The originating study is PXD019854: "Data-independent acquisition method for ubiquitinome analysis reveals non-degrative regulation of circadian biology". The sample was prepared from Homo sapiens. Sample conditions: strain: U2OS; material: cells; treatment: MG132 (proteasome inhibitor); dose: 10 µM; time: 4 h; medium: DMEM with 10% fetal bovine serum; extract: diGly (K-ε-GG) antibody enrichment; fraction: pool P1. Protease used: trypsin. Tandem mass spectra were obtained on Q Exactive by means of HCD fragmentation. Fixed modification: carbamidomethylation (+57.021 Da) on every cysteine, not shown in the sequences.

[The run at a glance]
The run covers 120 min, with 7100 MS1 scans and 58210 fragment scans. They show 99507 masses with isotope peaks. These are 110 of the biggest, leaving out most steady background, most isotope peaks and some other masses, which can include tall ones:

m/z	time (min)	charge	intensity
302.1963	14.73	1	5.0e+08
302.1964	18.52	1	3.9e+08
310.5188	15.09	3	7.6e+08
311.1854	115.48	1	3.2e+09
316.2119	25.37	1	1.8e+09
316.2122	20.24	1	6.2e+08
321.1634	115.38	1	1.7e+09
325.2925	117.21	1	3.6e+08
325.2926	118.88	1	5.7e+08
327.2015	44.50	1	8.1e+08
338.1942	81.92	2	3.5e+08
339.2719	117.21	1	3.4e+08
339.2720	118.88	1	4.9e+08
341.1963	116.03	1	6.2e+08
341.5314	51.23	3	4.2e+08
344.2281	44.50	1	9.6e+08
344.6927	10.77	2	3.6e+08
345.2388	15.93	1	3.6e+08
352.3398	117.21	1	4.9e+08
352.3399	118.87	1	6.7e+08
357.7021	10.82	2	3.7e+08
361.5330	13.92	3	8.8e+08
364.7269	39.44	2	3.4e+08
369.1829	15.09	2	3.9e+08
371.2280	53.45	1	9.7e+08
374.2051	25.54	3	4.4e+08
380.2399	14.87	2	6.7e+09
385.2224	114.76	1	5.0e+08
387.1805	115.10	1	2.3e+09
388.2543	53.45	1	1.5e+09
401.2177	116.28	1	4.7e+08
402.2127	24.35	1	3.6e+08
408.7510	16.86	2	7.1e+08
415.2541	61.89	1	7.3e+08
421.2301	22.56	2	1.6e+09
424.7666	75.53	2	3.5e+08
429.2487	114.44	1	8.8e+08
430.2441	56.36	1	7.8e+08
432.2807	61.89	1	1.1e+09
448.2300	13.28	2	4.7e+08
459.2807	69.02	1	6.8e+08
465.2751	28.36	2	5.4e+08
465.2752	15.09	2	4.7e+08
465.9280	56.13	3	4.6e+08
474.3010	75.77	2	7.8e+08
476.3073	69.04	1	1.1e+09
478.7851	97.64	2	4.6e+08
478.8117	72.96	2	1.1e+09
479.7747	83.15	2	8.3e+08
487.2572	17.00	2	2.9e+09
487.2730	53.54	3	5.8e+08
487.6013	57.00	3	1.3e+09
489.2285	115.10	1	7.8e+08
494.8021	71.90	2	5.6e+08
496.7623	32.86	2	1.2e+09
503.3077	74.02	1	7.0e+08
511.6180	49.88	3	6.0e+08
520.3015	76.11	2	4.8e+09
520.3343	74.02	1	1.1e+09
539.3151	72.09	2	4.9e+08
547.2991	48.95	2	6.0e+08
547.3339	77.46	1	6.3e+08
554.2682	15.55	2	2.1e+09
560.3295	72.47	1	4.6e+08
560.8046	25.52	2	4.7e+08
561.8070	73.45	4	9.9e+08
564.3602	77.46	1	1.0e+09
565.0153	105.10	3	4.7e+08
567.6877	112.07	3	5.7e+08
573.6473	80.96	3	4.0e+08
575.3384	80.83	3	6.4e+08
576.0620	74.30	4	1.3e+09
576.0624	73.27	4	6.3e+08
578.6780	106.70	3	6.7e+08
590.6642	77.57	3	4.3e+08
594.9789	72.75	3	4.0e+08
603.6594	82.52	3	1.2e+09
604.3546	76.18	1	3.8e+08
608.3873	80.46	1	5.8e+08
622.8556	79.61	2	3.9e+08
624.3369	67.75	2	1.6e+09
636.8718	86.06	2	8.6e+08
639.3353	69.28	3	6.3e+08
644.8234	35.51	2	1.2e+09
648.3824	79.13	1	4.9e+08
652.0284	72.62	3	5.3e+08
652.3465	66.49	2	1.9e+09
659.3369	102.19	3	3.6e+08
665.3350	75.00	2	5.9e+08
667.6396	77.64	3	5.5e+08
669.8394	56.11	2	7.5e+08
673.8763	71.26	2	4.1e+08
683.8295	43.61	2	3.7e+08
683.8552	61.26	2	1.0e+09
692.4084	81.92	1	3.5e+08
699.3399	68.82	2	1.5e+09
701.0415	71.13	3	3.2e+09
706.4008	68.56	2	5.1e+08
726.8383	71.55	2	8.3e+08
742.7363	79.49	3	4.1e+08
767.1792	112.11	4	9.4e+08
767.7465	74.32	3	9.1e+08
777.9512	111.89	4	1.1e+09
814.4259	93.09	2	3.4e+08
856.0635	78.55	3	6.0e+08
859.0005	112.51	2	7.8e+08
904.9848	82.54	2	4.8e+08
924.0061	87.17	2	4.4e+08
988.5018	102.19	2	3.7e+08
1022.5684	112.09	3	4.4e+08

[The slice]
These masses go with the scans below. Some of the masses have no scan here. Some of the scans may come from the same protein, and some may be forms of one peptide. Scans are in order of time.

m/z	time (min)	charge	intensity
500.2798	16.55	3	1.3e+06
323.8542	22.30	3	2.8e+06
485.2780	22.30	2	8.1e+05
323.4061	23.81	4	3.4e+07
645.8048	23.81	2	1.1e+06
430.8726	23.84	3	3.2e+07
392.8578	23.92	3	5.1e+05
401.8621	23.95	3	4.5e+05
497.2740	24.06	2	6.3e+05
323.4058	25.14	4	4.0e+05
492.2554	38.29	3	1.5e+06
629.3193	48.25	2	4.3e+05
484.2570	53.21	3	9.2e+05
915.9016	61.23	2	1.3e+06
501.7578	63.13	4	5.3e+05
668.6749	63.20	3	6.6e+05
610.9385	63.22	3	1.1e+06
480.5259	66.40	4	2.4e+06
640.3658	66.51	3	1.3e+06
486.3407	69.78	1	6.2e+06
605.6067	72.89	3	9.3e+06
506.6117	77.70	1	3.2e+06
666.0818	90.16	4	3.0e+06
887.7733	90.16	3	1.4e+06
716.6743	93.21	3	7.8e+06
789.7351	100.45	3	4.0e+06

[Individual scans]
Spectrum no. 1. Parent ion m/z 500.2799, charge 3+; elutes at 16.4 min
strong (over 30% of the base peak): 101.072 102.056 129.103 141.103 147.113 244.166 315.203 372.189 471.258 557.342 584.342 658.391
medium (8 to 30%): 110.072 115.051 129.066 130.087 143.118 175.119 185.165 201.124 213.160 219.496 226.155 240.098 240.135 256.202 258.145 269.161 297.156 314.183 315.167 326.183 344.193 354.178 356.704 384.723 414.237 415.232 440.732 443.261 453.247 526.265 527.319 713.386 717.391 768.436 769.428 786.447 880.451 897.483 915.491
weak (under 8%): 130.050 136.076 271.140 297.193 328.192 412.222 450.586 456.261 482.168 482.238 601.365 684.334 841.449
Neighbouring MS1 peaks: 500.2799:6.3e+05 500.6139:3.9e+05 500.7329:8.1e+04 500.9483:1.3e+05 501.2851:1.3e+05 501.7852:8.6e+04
Possible peptides: {"K[GG]EVIEQTK[GG]APK": "85%"}
Protein: Nuclear receptor coactivator 4 (NCOA4, Q13772)
Ions assigned: 101.07 = Imm-Q; 102.06 = Imm-E; 129.10 = y1-H2O; 130.09 = y1-NH3; 147.11 = y1; 185.17 = internal VI-CO; 213.16 = internal VI; 226.16 = y2-H2O; 244.17 = y2; 297.19 = y3-H2O; 314.18 = internal K[GG]A; 315.20 = y3; 344.19 = a2; 354.18 = b2-H2O; 372.19 = b2; 384.72 = y6-H2O(2+); 412.22 = b6-H2O(2+); 415.23 = internal TK[GG]A; 443.26 = a3; 453.25 = b3-H2O; 471.26 = b3; 557.34 = y4; 584.34 = b4; 658.39 = y5; 713.39 = b5; 768.44 = y6-H2O; 769.43 = y6-NH3; 786.45 = y6; 841.45 = b6; 897.48 = y7-H2O; 915.49 = y7

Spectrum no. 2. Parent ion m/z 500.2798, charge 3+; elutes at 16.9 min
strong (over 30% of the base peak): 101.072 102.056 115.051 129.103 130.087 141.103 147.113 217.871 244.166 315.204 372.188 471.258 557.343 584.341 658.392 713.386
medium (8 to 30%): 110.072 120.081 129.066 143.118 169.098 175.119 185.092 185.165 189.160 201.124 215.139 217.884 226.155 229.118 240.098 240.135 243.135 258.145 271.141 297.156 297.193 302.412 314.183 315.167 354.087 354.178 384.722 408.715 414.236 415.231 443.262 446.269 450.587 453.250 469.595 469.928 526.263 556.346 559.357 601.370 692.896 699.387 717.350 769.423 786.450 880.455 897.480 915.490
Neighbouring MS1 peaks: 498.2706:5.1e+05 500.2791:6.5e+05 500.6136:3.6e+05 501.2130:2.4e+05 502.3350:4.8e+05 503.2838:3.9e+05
Same precursor as scan 1. The peaks in common include that scan's b5, y1, y2, y3, y4, y5, y6 and y7.
Possible peptides: {"K[GG]EVIEQTK[GG]APK": "85%"}
Protein: Nuclear receptor coactivator 4 (NCOA4, Q13772)
Ions assigned: 101.07 = Imm-Q; 102.06 = Imm-E; 129.10 = y1-H2O; 130.09 = y1-NH3; 141.10 = internal AP-CO; 147.11 = y1; 169.10 = internal AP; 201.12 = internal EV-CO; 215.14 = internal IE-CO; 226.16 = y2-H2O; 229.12 = internal EV; 243.14 = internal IE; 244.17 = y2; 297.19 = y3-H2O; 314.18 = internal K[GG]A; 315.20 = y3; 354.18 = b2-H2O; 372.19 = b2; 384.72 = y6-H2O(2+); 415.23 = internal TK[GG]A; 443.26 = a3; 453.25 = b3-H2O; 471.26 = b3; 556.35 = a4; 557.34 = y4; 584.34 = b4; 658.39 = y5; 713.39 = b5; 769.42 = y6-NH3; 786.45 = y6; 897.48 = y7-H2O; 915.49 = y7

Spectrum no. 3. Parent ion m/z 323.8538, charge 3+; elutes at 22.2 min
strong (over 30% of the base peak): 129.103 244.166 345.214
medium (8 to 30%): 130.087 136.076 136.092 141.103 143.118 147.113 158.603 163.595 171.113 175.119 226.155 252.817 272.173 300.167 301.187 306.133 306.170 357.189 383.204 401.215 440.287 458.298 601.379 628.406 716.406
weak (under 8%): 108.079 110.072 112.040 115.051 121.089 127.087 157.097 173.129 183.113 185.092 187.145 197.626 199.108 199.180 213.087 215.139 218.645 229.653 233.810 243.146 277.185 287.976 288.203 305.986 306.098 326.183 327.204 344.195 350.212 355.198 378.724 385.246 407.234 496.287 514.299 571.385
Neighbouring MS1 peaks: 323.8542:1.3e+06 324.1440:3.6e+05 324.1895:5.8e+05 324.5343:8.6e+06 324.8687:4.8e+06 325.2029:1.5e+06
Possible peptides: {"GVPDAK[GG]IR": "95%"}
Protein: Large ribosomal subunit protein uL16 (RPL10, P27635) (or a close relative)
Ions assigned: 129.10 = a2; 136.09 = y2-NH3(2+); 157.10 = b2; 175.12 = y1; 226.16 = a3; 288.20 = y2; 407.23 = y6(2+); 601.38 = y4; 716.41 = y5

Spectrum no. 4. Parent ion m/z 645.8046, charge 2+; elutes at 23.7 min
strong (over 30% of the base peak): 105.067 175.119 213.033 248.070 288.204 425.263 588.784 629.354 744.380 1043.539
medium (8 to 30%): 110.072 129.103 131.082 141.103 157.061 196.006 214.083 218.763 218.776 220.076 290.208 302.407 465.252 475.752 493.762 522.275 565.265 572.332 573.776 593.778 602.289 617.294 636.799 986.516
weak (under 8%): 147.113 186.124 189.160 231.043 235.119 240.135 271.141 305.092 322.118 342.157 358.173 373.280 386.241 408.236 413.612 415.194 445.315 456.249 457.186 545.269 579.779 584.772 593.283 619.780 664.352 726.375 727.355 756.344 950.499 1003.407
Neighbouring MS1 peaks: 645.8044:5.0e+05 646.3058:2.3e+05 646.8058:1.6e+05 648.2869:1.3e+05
Possible peptides: {"SCGK[GG]DGFHIR": "99%"}
Protein: Large ribosomal subunit protein uL16 (RPL10, P27635)
Ions assigned: 110.07 = Imm-H; 175.12 = y1; 220.08 = a2; 248.07 = b2; 288.20 = y2; 305.09 = b3; 342.16 = internal GFH; 358.17 = internal K[GG]D; 408.24 = y3-NH3; 415.19 = internal GK[GG]D; 425.26 = y3; 457.19 = internal DGFH; 493.76 = y7(2+); 522.28 = y8(2+); 572.33 = y4; 593.28 = y9-H2O(2+); 593.78 = y9-NH3(2+); 602.29 = y9(2+); 629.35 = y5; 636.80 = p-H2O(2+); 726.38 = y6-H2O; 727.36 = y6-NH3; 744.38 = y6; 986.52 = y7; 1003.41 = b8; 1043.54 = y8

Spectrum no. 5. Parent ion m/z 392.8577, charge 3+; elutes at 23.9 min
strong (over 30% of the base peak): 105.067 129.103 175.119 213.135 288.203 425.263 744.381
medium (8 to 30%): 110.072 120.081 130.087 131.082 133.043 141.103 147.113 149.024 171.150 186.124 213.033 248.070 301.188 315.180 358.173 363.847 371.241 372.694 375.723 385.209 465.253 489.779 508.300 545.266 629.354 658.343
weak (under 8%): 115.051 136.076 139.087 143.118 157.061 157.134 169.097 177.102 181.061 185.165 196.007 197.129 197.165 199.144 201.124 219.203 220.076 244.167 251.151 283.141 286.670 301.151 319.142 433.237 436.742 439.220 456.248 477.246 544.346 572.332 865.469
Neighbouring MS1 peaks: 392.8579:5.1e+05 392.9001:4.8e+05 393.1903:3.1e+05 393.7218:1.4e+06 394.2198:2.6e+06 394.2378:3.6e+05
Relative to scan 4, this peptide measures about 114.04 Da lighter. Recurring here: that scan's b2, y1, y2, y3, y4, y5 and y6. Moved by the same mass, divided by the ion's charge: scan 4's y7(2+) to 436.74, y8(2+) to 465.25, y9(2+) to 545.27.
Possible peptides: {"SCGKDGFHIR": "99%"}
Protein: Large ribosomal subunit protein uL16 (RPL10, P27635)
Ions assigned: 110.07 = Imm-H; 120.08 = Imm-F; 133.04 = Imm-C(cam); 175.12 = y1; 213.14 = y3(2+); 220.08 = a2; 248.07 = b2; 286.67 = y4(2+); 288.20 = y2; 301.15 = internal GKD; 315.18 = y5(2+); 358.17 = internal GKDG; 363.85 = y9(3+); 372.69 = y6(2+); 425.26 = y3; 436.74 = y7(2+); 456.25 = y8-H2O(2+); 465.25 = y8(2+); 545.27 = y9(2+); 572.33 = y4; 629.35 = y5; 744.38 = y6

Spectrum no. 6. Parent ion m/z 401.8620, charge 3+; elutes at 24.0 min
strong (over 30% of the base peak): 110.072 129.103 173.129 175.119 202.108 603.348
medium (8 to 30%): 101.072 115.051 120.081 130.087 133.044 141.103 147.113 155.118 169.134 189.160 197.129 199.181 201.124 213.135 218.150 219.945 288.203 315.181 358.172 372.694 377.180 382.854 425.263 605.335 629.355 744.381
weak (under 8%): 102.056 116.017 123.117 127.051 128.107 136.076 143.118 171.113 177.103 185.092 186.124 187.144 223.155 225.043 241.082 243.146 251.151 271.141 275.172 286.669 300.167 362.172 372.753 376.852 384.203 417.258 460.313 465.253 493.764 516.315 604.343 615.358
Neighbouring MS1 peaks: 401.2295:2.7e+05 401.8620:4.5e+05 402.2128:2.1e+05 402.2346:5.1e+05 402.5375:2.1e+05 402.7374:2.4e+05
Compared with scan 4, the neutral mass is about 87.03 Da lighter. Shared peaks include that scan's y1, y2, y3, y5, y6 and y7(2+).
Possible peptides: {"CGK[GG]DGFHIR": "99%"}
Protein: Large ribosomal subunit protein uL16 (RPL10, P27635)
Ions assigned: 110.07 = Imm-H; 120.08 = Imm-F; 133.04 = a1; 175.12 = y1; 213.14 = y3(2+); 286.67 = y4(2+); 288.20 = y2; 315.18 = y5(2+); 372.69 = y6(2+); 425.26 = y3; 493.76 = y7(2+); 629.36 = y5; 744.38 = y6

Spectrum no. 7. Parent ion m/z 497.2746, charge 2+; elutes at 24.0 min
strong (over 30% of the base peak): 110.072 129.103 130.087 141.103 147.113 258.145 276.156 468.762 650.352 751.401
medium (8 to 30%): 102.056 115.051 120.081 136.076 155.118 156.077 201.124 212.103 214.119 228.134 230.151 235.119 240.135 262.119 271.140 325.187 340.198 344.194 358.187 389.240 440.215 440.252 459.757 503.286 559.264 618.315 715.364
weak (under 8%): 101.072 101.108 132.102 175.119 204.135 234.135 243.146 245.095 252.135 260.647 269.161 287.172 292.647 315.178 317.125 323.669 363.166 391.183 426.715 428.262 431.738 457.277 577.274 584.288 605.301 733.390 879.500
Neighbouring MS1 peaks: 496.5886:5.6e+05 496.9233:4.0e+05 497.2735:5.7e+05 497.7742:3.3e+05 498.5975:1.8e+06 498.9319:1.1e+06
Possible peptides: {"NKLKSM[Oxidation]EK": "55%"}
Protein: Syntaxin-3 (STX3, Q13277), if the peptide is right
Ions assigned: 101.11 = Imm-K; 102.06 = Imm-E; 129.10 = y1-H2O; 130.09 = y1-NH3; 147.11 = y1; 243.15 = b2; 258.15 = y2-H2O; 276.16 = y2; 431.74 = y7-NH3(2+); 440.25 = y7(2+); 733.39 = y6-H2O; 751.40 = y6; 879.50 = y7

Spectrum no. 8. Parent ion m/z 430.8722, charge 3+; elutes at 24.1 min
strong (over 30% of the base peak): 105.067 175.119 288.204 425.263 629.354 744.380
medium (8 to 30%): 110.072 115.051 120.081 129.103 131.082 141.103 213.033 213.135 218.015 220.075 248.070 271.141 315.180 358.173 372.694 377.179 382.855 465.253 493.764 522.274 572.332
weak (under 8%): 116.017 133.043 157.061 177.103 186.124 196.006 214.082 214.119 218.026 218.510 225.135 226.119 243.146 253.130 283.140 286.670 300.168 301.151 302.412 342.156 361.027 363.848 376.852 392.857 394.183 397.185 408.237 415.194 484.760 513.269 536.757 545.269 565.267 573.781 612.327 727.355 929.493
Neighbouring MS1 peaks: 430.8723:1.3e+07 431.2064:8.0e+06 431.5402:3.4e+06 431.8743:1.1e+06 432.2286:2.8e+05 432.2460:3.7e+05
Same neutral mass as scan 4, in a different charge state and at about the same time. Shared peaks include scan 4's y1, y2, y3, y4, y5, y6, y7(2+) and y8(2+).
Possible peptides: {"SCGK[GG]DGFHIR": "99%"}
Protein: Large ribosomal subunit protein uL16 (RPL10, P27635)
Ions assigned: 110.07 = Imm-H; 120.08 = Imm-F; 133.04 = Imm-C(cam); 175.12 = y1; 213.14 = y3(2+); 220.08 = a2; 248.07 = b2; 286.67 = y4(2+); 288.20 = y2; 300.17 = internal GK[GG]; 315.18 = y5(2+); 342.16 = internal GFH; 358.17 = internal K[GG]D; 372.69 = y6(2+); 408.24 = y3-NH3; 415.19 = internal GK[GG]D; 425.26 = y3; 484.76 = y7-H2O(2+); 493.76 = y7(2+); 513.27 = y8-H2O(2+); 522.27 = y8(2+); 572.33 = y4; 612.33 = y5-NH3; 629.35 = y5; 727.36 = y6-NH3; 744.38 = y6

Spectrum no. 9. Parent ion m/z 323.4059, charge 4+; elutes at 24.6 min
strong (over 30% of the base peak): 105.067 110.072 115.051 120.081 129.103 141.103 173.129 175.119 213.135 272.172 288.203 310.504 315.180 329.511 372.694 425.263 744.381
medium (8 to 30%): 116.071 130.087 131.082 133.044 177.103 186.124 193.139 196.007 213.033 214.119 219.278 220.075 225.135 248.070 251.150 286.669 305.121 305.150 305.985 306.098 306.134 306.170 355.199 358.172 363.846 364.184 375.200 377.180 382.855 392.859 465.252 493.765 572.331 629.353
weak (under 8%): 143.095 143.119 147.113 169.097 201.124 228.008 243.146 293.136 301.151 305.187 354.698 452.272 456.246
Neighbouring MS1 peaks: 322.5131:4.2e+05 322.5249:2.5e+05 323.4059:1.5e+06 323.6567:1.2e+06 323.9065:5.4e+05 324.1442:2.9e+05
The same neutral mass as scan 4, at another charge. The peaks in common include scan 4's b2, y1, y2, y3, y4, y5, y6 and y7(2+).
Possible peptides: {"SCGK[GG]DGFHIR": "99%"}
Protein: Large ribosomal subunit protein uL16 (RPL10, P27635)
Ions assigned: 110.07 = Imm-H; 120.08 = Imm-F; 133.04 = Imm-C(cam); 175.12 = y1; 213.14 = y3(2+); 220.08 = a2; 248.07 = b2; 251.15 = internal HI; 286.67 = y4(2+); 288.20 = y2; 315.18 = y5(2+); 329.51 = y7(3+); 358.17 = internal K[GG]D; 364.18 = y6-NH3(2+); 372.69 = y6(2+); 425.26 = y3; 493.77 = y7(2+); 572.33 = y4; 629.35 = y5; 744.38 = y6

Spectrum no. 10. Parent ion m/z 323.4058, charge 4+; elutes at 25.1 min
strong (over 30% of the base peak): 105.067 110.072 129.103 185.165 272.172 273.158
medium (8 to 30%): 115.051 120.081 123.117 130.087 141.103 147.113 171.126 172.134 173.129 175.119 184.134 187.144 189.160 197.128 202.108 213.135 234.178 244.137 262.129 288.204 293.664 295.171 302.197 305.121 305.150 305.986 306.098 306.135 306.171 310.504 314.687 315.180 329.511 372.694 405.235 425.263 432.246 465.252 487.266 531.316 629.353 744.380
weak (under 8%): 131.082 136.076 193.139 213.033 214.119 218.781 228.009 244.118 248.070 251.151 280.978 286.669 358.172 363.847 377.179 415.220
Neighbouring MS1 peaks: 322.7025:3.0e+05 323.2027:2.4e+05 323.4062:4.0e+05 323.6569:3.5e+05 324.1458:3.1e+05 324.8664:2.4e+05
Same precursor as scan 9. Recurring here: that scan's y3, y3(2+), y4(2+), y5, y5(2+), y6, y6(2+) and y7(3+).
Possible peptides: {"SCGK[GG]DGFHIR": "99%"}
Protein: Large ribosomal subunit protein uL16 (RPL10, P27635)
Ions assigned: 110.07 = Imm-H; 120.08 = Imm-F; 175.12 = y1; 213.14 = y3(2+); 248.07 = b2; 286.67 = y4(2+); 288.20 = y2; 315.18 = y5(2+); 329.51 = y7(3+); 372.69 = y6(2+); 425.26 = y3; 629.35 = y5; 744.38 = y6

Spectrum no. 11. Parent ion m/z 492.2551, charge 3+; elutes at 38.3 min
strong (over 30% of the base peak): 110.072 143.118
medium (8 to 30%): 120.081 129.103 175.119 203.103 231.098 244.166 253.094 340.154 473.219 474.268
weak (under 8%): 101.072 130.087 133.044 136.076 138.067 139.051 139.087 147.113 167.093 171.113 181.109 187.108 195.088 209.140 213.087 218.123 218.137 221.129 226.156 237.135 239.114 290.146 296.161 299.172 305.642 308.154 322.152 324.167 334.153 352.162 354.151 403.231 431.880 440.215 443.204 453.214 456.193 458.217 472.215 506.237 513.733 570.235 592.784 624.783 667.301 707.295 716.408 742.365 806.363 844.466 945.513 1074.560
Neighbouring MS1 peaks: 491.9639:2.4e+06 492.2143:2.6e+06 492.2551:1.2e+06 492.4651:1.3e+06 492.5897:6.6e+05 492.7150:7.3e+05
Possible peptides: {"GITEETQK[GG]ALDR": "99%"}
Protein: Mediator of RNA polymerase II transcription subunit 14 (MED14, O60244)
Ions assigned: 101.07 = Imm-Q; 143.12 = a2; 171.11 = b2; 175.12 = y1; 244.17 = a3; 290.15 = y2; 403.23 = y3; 474.27 = y4; 716.41 = y5; 844.47 = y6; 945.51 = y7; 1074.56 = y8

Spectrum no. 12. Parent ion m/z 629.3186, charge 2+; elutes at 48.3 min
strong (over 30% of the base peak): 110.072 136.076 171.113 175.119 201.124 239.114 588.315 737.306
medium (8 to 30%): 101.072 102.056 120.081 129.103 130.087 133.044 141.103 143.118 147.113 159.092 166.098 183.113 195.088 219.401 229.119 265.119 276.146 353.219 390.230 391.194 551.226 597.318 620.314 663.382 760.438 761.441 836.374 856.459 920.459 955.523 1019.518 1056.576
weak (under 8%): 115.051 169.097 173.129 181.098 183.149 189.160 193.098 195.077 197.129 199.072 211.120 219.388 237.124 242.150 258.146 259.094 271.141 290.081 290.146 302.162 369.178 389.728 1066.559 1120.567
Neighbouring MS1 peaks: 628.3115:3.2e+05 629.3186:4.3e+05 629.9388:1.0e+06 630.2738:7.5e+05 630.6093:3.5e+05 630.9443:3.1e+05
Possible peptides: {"HTVGELLM[Oxidation]ADR": "99%"}
Protein: Sodium-dependent multivitamin transporter (SLC5A6, Q9Y289)
Ions assigned: 102.06 = Imm-E; 110.07 = Imm-H; 175.12 = y1; 211.12 = a2; 239.11 = b2; 258.15 = internal TVG; 290.15 = y2; 597.32 = p-CH4SO(2+); 620.31 = p-H2O(2+); 856.46 = y8-CH4SO; 920.46 = y8; 955.52 = y9-CH4SO; 1019.52 = y9; 1056.58 = y10-CH4SO; 1120.57 = y10

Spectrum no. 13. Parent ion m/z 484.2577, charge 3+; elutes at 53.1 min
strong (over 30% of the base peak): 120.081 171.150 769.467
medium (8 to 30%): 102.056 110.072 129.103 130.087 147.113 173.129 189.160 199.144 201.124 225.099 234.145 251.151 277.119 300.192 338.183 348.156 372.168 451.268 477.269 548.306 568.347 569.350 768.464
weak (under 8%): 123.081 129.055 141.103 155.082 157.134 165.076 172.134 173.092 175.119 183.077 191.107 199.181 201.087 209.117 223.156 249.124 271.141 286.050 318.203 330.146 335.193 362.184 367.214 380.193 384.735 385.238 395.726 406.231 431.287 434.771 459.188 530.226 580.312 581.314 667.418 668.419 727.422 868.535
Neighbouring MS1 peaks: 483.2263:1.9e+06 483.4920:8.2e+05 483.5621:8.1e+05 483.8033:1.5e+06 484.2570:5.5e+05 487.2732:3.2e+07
Possible peptides: {"EAFEAIK[GG]AAATSK": "99%"}
Protein: Large ribosomal subunit protein mL63 (MRPL57, Q9BQC6)
Ions assigned: 102.06 = a1; 120.08 = Imm-F; 129.10 = y1-H2O; 130.09 = y1-NH3; 147.11 = y1; 173.09 = a2; 183.08 = b2-H2O; 201.09 = b2; 234.15 = y2; 330.15 = b3-H2O; 335.19 = y3; 348.16 = b3; 395.73 = y7(2+); 406.23 = y4; 459.19 = b4-H2O; 477.27 = y5; 530.23 = b5-H2O; 548.31 = y6

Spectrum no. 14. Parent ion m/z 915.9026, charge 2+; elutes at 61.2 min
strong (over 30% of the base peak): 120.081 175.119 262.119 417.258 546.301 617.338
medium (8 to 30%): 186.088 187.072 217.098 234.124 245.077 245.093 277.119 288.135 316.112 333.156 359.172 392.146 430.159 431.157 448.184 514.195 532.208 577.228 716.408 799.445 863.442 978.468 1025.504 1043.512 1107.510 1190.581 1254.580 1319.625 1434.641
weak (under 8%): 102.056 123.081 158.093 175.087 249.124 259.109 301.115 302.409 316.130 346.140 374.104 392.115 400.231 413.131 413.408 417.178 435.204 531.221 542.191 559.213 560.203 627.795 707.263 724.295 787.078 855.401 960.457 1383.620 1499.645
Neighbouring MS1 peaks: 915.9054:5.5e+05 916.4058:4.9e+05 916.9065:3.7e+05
Possible peptides: {"FNADEFEDM[Oxidation]VAEK[GG]R": "99%"}
Protein: Large ribosomal subunit protein uL16 (RPL10, P27635)
Ions assigned: 102.06 = Imm-E; 120.08 = Imm-F; 158.09 = y1-NH3; 175.12 = y1; 186.09 = internal NA; 187.07 = internal AD; 234.12 = a2; 245.08 = internal DE; 245.09 = b2-NH3; 249.12 = internal EF-CO; 259.11 = internal EF-H2O; 262.12 = b2; 277.12 = internal EF; 301.12 = internal NAD; 316.11 = internal ADE; 316.13 = b3-NH3; 333.16 = b3; 374.10 = internal EDM[Oxidation]-H2O; 392.12 = internal EDM[Oxidation]; 392.15 = internal DEF; 400.23 = y2-NH3; 417.26 = y2; 430.16 = internal NADE; 431.16 = b4-NH3; 448.18 = b4; 546.30 = y3; 559.21 = b5-H2O; 560.20 = b5-NH3; 577.23 = b5; 617.34 = y4; 627.80 = y9(2+); 707.26 = b6-NH3; 716.41 = y5; 724.30 = b6; 799.45 = y6-CH4SO; 863.44 = y6; 960.46 = y7-H2O; 978.47 = y7; 1043.51 = y8-CH4SO; 1107.51 = y8; 1190.58 = y9-CH4SO; 1254.58 = y9; 1319.63 = y10-CH4SO; 1383.62 = y10

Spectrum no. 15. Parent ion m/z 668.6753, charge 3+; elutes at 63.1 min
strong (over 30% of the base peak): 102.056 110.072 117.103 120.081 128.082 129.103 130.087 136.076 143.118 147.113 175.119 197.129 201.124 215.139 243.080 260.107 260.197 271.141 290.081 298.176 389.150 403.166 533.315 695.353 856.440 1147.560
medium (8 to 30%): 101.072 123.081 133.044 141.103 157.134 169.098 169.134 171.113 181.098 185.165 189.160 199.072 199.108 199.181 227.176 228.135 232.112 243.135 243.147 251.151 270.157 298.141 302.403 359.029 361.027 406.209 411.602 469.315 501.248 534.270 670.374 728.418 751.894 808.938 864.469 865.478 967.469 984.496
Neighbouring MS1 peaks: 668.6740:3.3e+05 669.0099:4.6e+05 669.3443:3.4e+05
Possible peptides: {"VCELLK[GG]YQGEHCLLK": "99%"}
Protein: CCA tRNA nucleotidyltransferase 1, mitochondrial (TRNT1, Q96Q11)
Ions assigned: 101.07 = Imm-Q; 102.06 = Imm-E; 110.07 = Imm-H; 129.10 = y1-H2O; 130.09 = y1-NH3; 133.04 = Imm-C(cam); 136.08 = Imm-Y; 147.11 = y1; 232.11 = a2; 260.11 = b2; 260.20 = y2; 389.15 = b3; 403.17 = internal CEL; 469.32 = internal LLK[GG]; 533.32 = y4; 534.27 = internal K[GG]YQ; 670.37 = y5; 695.35 = y10(2+); 751.89 = y11(2+); 856.44 = y7; 967.47 = y8-NH3; 984.50 = y8; 1147.56 = y9

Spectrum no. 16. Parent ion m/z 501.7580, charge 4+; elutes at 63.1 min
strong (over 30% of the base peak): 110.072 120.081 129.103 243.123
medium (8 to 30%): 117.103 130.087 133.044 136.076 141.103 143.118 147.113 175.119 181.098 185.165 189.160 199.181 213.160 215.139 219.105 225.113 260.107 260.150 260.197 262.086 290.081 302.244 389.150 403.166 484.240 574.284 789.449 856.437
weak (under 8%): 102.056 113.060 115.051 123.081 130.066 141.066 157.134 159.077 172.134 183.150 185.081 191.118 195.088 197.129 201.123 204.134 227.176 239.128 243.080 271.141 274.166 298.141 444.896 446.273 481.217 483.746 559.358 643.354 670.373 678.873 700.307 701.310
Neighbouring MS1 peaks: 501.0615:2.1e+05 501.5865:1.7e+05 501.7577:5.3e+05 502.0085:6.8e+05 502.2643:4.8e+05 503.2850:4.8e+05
The same neutral mass as scan 15, at another charge and at about the same time. The peaks in common include that scan's b2, b3, y1, y2, y5 and y7.
Possible peptides: {"VCELLK[GG]YQGEHCLLK": "99%"}
Protein: CCA tRNA nucleotidyltransferase 1, mitochondrial (TRNT1, Q96Q11)
Ions assigned: 102.06 = Imm-E; 110.07 = Imm-H; 129.10 = y1-H2O; 130.09 = y1-NH3; 133.04 = Imm-C(cam); 136.08 = Imm-Y; 147.11 = y1; 260.11 = b2; 260.20 = y2; 389.15 = b3; 403.17 = internal CEL; 483.75 = y8-H2O(2+); 484.24 = y8-NH3(2+); 574.28 = y9(2+); 670.37 = y5; 856.44 = y7

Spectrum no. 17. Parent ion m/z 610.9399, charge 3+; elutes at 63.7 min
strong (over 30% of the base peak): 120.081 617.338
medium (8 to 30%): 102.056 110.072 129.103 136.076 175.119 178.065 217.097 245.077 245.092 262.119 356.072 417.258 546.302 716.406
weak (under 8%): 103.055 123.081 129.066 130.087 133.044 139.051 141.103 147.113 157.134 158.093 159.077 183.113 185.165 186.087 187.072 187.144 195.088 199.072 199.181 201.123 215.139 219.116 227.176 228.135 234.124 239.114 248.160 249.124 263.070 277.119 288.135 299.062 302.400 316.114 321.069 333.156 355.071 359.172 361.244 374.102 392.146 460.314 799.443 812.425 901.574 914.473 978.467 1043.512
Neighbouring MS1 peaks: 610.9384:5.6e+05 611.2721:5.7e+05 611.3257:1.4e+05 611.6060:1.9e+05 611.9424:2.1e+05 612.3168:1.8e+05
Same neutral mass as scan 14, in a different charge state, but 3 min later. Shared peaks include scan 14's b2, b3, y1, y2, y3, y4, y5 and y7.
Possible peptides: {"FNADEFEDM[Oxidation]VAEK[GG]R": "99%"}
Protein: Large ribosomal subunit protein uL16 (RPL10, P27635)
Ions assigned: 102.06 = Imm-E; 120.08 = Imm-F; 158.09 = y1-NH3; 159.08 = internal AD-CO; 175.12 = y1; 186.09 = internal NA; 187.07 = internal AD; 234.12 = a2; 245.08 = internal DE; 245.09 = b2-NH3; 249.12 = internal EF-CO; 262.12 = b2; 263.07 = internal DM[Oxidation]; 277.12 = internal EF; 316.11 = internal ADE; 333.16 = b3; 392.15 = internal DEF; 417.26 = y2; 546.30 = y3; 617.34 = y4; 716.41 = y5; 799.44 = y6-CH4SO; 914.47 = y7-CH4SO; 978.47 = y7; 1043.51 = y8-CH4SO

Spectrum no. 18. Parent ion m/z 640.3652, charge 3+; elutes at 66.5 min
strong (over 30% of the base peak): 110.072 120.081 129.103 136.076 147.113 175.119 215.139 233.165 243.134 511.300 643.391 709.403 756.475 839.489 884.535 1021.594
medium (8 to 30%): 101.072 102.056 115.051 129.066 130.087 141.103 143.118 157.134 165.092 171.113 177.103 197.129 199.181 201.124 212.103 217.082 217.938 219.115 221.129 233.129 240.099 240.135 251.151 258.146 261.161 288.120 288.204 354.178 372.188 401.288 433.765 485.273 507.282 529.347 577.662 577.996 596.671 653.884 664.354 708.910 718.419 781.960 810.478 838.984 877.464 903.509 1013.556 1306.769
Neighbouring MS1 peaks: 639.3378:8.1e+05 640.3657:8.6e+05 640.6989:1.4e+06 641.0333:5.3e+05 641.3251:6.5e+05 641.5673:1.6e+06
Possible peptides: {"IEK[GG]QATLHQLNQILR": "99%"}
Protein: Mediator of RNA polymerase II transcription subunit 14 (MED14, O60244)
Ions assigned: 101.07 = Imm-Q; 102.06 = Imm-E; 110.07 = Imm-H; 175.12 = y1; 215.14 = a2; 243.13 = b2; 251.15 = internal LH; 288.20 = y2; 354.18 = internal EK[GG]-H2O; 372.19 = internal EK[GG]; 401.29 = y3; 485.27 = b3; 511.30 = y8(2+); 529.35 = y4; 643.39 = y5; 653.88 = y11(2+); 708.91 = y12-H2O(2+); 709.40 = y12-NH3(2+); 756.48 = y6; 838.98 = y13(2+); 839.49 = y13(2+) 13C; 884.54 = y7; 903.51 = y14(2+); 1021.59 = y8; 1306.77 = y11

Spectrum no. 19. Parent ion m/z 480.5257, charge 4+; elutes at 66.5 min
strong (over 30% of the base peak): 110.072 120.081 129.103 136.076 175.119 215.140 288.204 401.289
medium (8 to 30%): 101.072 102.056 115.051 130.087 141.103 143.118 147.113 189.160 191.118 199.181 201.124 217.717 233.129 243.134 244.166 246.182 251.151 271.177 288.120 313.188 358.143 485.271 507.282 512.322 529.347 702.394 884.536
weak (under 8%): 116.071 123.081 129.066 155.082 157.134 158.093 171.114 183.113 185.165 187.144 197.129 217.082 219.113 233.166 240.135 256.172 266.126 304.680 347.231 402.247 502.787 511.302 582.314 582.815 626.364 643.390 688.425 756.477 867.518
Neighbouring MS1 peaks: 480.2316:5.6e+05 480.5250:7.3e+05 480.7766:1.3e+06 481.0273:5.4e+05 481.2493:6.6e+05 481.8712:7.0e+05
Same neutral mass as scan 18, at another charge and at about the same time. Recurring here: scan 18's y1, y2, y3, y4, y5, y6, y7 and y8(2+).
Possible peptides: {"IEK[GG]QATLHQLNQILR": "99%"}
Protein: Mediator of RNA polymerase II transcription subunit 14 (MED14, O60244)
Ions assigned: 101.07 = Imm-Q; 102.06 = Imm-E; 110.07 = Imm-H; 158.09 = y1-NH3; 175.12 = y1; 215.14 = a2; 243.13 = b2; 271.18 = y2-NH3; 288.20 = y2; 401.29 = y3; 485.27 = b3; 502.79 = y8-NH3(2+); 511.30 = y8(2+); 512.32 = y4-NH3; 529.35 = y4; 582.31 = b9(2+); 582.82 = b9(2+) 13C; 626.36 = y5-NH3; 643.39 = y5; 756.48 = y6; 884.54 = y7

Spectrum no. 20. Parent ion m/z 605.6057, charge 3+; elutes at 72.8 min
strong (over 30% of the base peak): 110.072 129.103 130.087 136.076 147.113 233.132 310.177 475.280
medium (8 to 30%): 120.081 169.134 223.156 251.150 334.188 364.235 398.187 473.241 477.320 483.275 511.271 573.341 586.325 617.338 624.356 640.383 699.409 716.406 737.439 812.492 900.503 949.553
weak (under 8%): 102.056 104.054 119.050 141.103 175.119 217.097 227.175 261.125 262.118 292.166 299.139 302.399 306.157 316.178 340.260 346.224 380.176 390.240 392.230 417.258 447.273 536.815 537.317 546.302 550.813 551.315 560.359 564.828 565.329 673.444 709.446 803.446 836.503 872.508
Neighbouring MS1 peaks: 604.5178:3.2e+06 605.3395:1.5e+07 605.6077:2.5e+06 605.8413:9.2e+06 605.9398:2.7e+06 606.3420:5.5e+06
Against scan 14, the neutral mass is about 16.00 Da lighter. Recurring here: scan 14's b2, y1, y2, y3, y4 and y5.
Possible peptides: {"FNADEFEDMVAEK[GG]R": "90%"}
Protein: Large ribosomal subunit protein uL16 (RPL10, P27635)
Ions assigned: 102.06 = Imm-E; 104.05 = Imm-M; 120.08 = Imm-F; 175.12 = y1; 262.12 = b2; 417.26 = y2; 546.30 = y3; 617.34 = y4; 716.41 = y5
Likely interfering peptide: M[Oxidation]IHILLYYK, charge 2, m/z 605.34; its peaks: 147.11 = y1; 261.13 = b2; 310.18 = y2; 398.19 = b3; 473.24 = y3; 511.27 = b4; 586.33 = y4; 624.36 = b5; 699.41 = y5; 737.44 = b6; 812.49 = y6; 900.50 = b7; 949.55 = y7

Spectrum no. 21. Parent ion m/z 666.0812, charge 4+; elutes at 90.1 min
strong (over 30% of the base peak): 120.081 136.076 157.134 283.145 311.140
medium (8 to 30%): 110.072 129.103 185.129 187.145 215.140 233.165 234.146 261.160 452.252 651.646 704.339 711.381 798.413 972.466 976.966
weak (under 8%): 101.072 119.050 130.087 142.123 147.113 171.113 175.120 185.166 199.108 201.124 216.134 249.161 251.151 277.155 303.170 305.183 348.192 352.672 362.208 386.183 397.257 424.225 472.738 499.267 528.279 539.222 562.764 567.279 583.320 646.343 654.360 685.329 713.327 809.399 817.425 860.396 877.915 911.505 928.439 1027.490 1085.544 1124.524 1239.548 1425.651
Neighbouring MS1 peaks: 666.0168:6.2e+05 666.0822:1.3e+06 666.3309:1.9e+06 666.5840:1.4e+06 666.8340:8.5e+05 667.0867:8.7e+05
Possible peptides: {"ALYFITPTSK[GG]SVDCFLHDFASK": "99%"}
Protein: Syntaxin-binding protein 3 (STXBP3, O00186)
Ions assigned: 110.07 = Imm-H; 120.08 = Imm-F; 129.10 = y1-H2O; 130.09 = y1-NH3; 136.08 = Imm-Y; 147.11 = y1; 157.13 = a2; 171.11 = internal TP-CO; 185.13 = b2; 187.15 = internal IT-CO; 199.11 = internal TP; 215.14 = internal IT; 216.13 = y2-H2O; 233.17 = internal FI-CO; 234.15 = y2; 249.16 = internal LY-CO; 251.15 = internal LH; 261.16 = internal FI; 277.16 = internal LY; 283.15 = internal YF-CO; 305.18 = y3; 311.14 = internal YF; 348.19 = b3; 352.67 = y6(2+); 362.21 = internal FIT; 424.23 = internal LYF; 452.25 = y4; 528.28 = internal PTSK[GG]; 562.76 = y9(2+); 567.28 = y5; 651.65 = y16(3+); 685.33 = y17(3+); 704.34 = y6; 713.33 = y12(2+); 817.43 = y7; 877.92 = y14(2+); 928.44 = y15(2+); 976.97 = y16(2+); 1027.49 = y17(2+); 1124.52 = y9; 1239.55 = y10; 1425.65 = y12

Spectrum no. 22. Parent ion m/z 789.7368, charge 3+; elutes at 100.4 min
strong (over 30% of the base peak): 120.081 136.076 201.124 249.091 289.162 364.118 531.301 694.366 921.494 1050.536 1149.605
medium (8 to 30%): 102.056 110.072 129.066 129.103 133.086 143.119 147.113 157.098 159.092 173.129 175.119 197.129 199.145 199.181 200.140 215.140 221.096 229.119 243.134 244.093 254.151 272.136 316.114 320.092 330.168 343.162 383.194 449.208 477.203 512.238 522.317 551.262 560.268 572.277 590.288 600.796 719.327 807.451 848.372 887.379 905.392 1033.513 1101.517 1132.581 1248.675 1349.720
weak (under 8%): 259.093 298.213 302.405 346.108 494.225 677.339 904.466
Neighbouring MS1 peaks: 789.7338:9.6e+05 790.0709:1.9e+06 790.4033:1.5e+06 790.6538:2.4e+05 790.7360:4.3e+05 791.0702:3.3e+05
Possible peptides: {"M[Oxidation]TDLLEEGITVVENIYK[GG]NR": "99%"}
Protein: Syntaxin-binding protein 3 (STXBP3, O00186)
Ions assigned: 102.06 = Imm-E; 136.08 = Imm-Y; 173.13 = internal TV-CO; 175.12 = y1; 197.13 = internal IT-H2O; 199.15 = internal VV; 201.12 = internal TV; 215.14 = internal IT; 221.10 = a2; 229.12 = internal DL; 243.13 = internal LE; 244.09 = internal EN; 249.09 = b2; 259.09 = internal EE; 272.14 = y2-NH3; 289.16 = y2; 316.11 = internal EEG; 330.17 = internal TDL; 343.16 = internal VEN; 346.11 = b3-H2O; 364.12 = b3; 449.21 = a4; 477.20 = b4; 531.30 = y3; 572.28 = b5-H2O; 590.29 = b5; 677.34 = y4-NH3; 694.37 = y4; 719.33 = b6; 807.45 = y5; 848.37 = b7; 887.38 = b8-H2O; 904.47 = y6-NH3; 905.39 = b8; 921.49 = y6; 1033.51 = y7-NH3; 1050.54 = y7; 1101.52 = b10-H2O; 1132.58 = y8-NH3; 1149.61 = y8; 1248.68 = y9; 1349.72 = y10

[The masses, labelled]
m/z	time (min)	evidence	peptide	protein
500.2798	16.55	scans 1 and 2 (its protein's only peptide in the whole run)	K[GG]EVIEQTK[GG]APK	NCOA4 (rests on one peptide)
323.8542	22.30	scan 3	GVPDAK[GG]IR	RPL10 (or a close relative)
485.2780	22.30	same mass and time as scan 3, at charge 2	GVPDAK[GG]IR	RPL10 (or a close relative)
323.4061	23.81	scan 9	SCGK[GG]DGFHIR	RPL10
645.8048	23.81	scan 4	SCGK[GG]DGFHIR	RPL10
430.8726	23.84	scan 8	SCGK[GG]DGFHIR	RPL10
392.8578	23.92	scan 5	SCGKDGFHIR	RPL10
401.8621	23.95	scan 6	CGK[GG]DGFHIR	RPL10
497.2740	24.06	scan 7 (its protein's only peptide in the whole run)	NKLKSM[Oxidation]EK (uncertain)	STX3, if the peptide is right (rests on one peptide)
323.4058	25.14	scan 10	SCGK[GG]DGFHIR	RPL10
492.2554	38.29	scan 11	GITEETQK[GG]ALDR	MED14
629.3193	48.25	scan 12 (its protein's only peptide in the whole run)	HTVGELLM[Oxidation]ADR	SLC5A6 (rests on one peptide)
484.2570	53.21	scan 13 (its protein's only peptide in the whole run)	EAFEAIK[GG]AAATSK	MRPL57 (rests on one peptide)
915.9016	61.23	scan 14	FNADEFEDM[Oxidation]VAEK[GG]R	RPL10
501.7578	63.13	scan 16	VCELLK[GG]YQGEHCLLK	TRNT1
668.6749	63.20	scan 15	VCELLK[GG]YQGEHCLLK	TRNT1
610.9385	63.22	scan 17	FNADEFEDM[Oxidation]VAEK[GG]R	RPL10
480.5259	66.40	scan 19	IEK[GG]QATLHQLNQILR	MED14
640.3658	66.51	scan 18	IEK[GG]QATLHQLNQILR	MED14
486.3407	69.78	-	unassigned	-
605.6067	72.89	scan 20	FNADEFEDMVAEK[GG]R	RPL10
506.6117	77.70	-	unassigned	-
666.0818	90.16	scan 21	ALYFITPTSK[GG]SVDCFLHDFASK	STXBP3
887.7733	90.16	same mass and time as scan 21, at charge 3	ALYFITPTSK[GG]SVDCFLHDFASK	STXBP3
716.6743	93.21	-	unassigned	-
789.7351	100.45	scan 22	M[Oxidation]TDLLEEGITVVENIYK[GG]NR	STXBP3

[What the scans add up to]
- Scans 3, 4, 5, 6, 8, 9, 10, 14, 17 and 20: 4 peptides of Large ribosomal subunit protein uL16 (RPL10, P27635). These scans cover residues 25-32, 79-88 and 176-189 of its 214 residues. 1 of the peptides could also come from a close relative.
- Scans 11, 18 and 19: 2 peptides of Mediator of RNA polymerase II transcription subunit 14 (MED14, O60244). These scans cover residues 186-200 and 692-703 of its 1454 residues.
- Scans 21 and 22: 2 peptides of Syntaxin-binding protein 3 (STXBP3, O00186). These scans cover residues 51-69 and 77-98 of its 592 residues.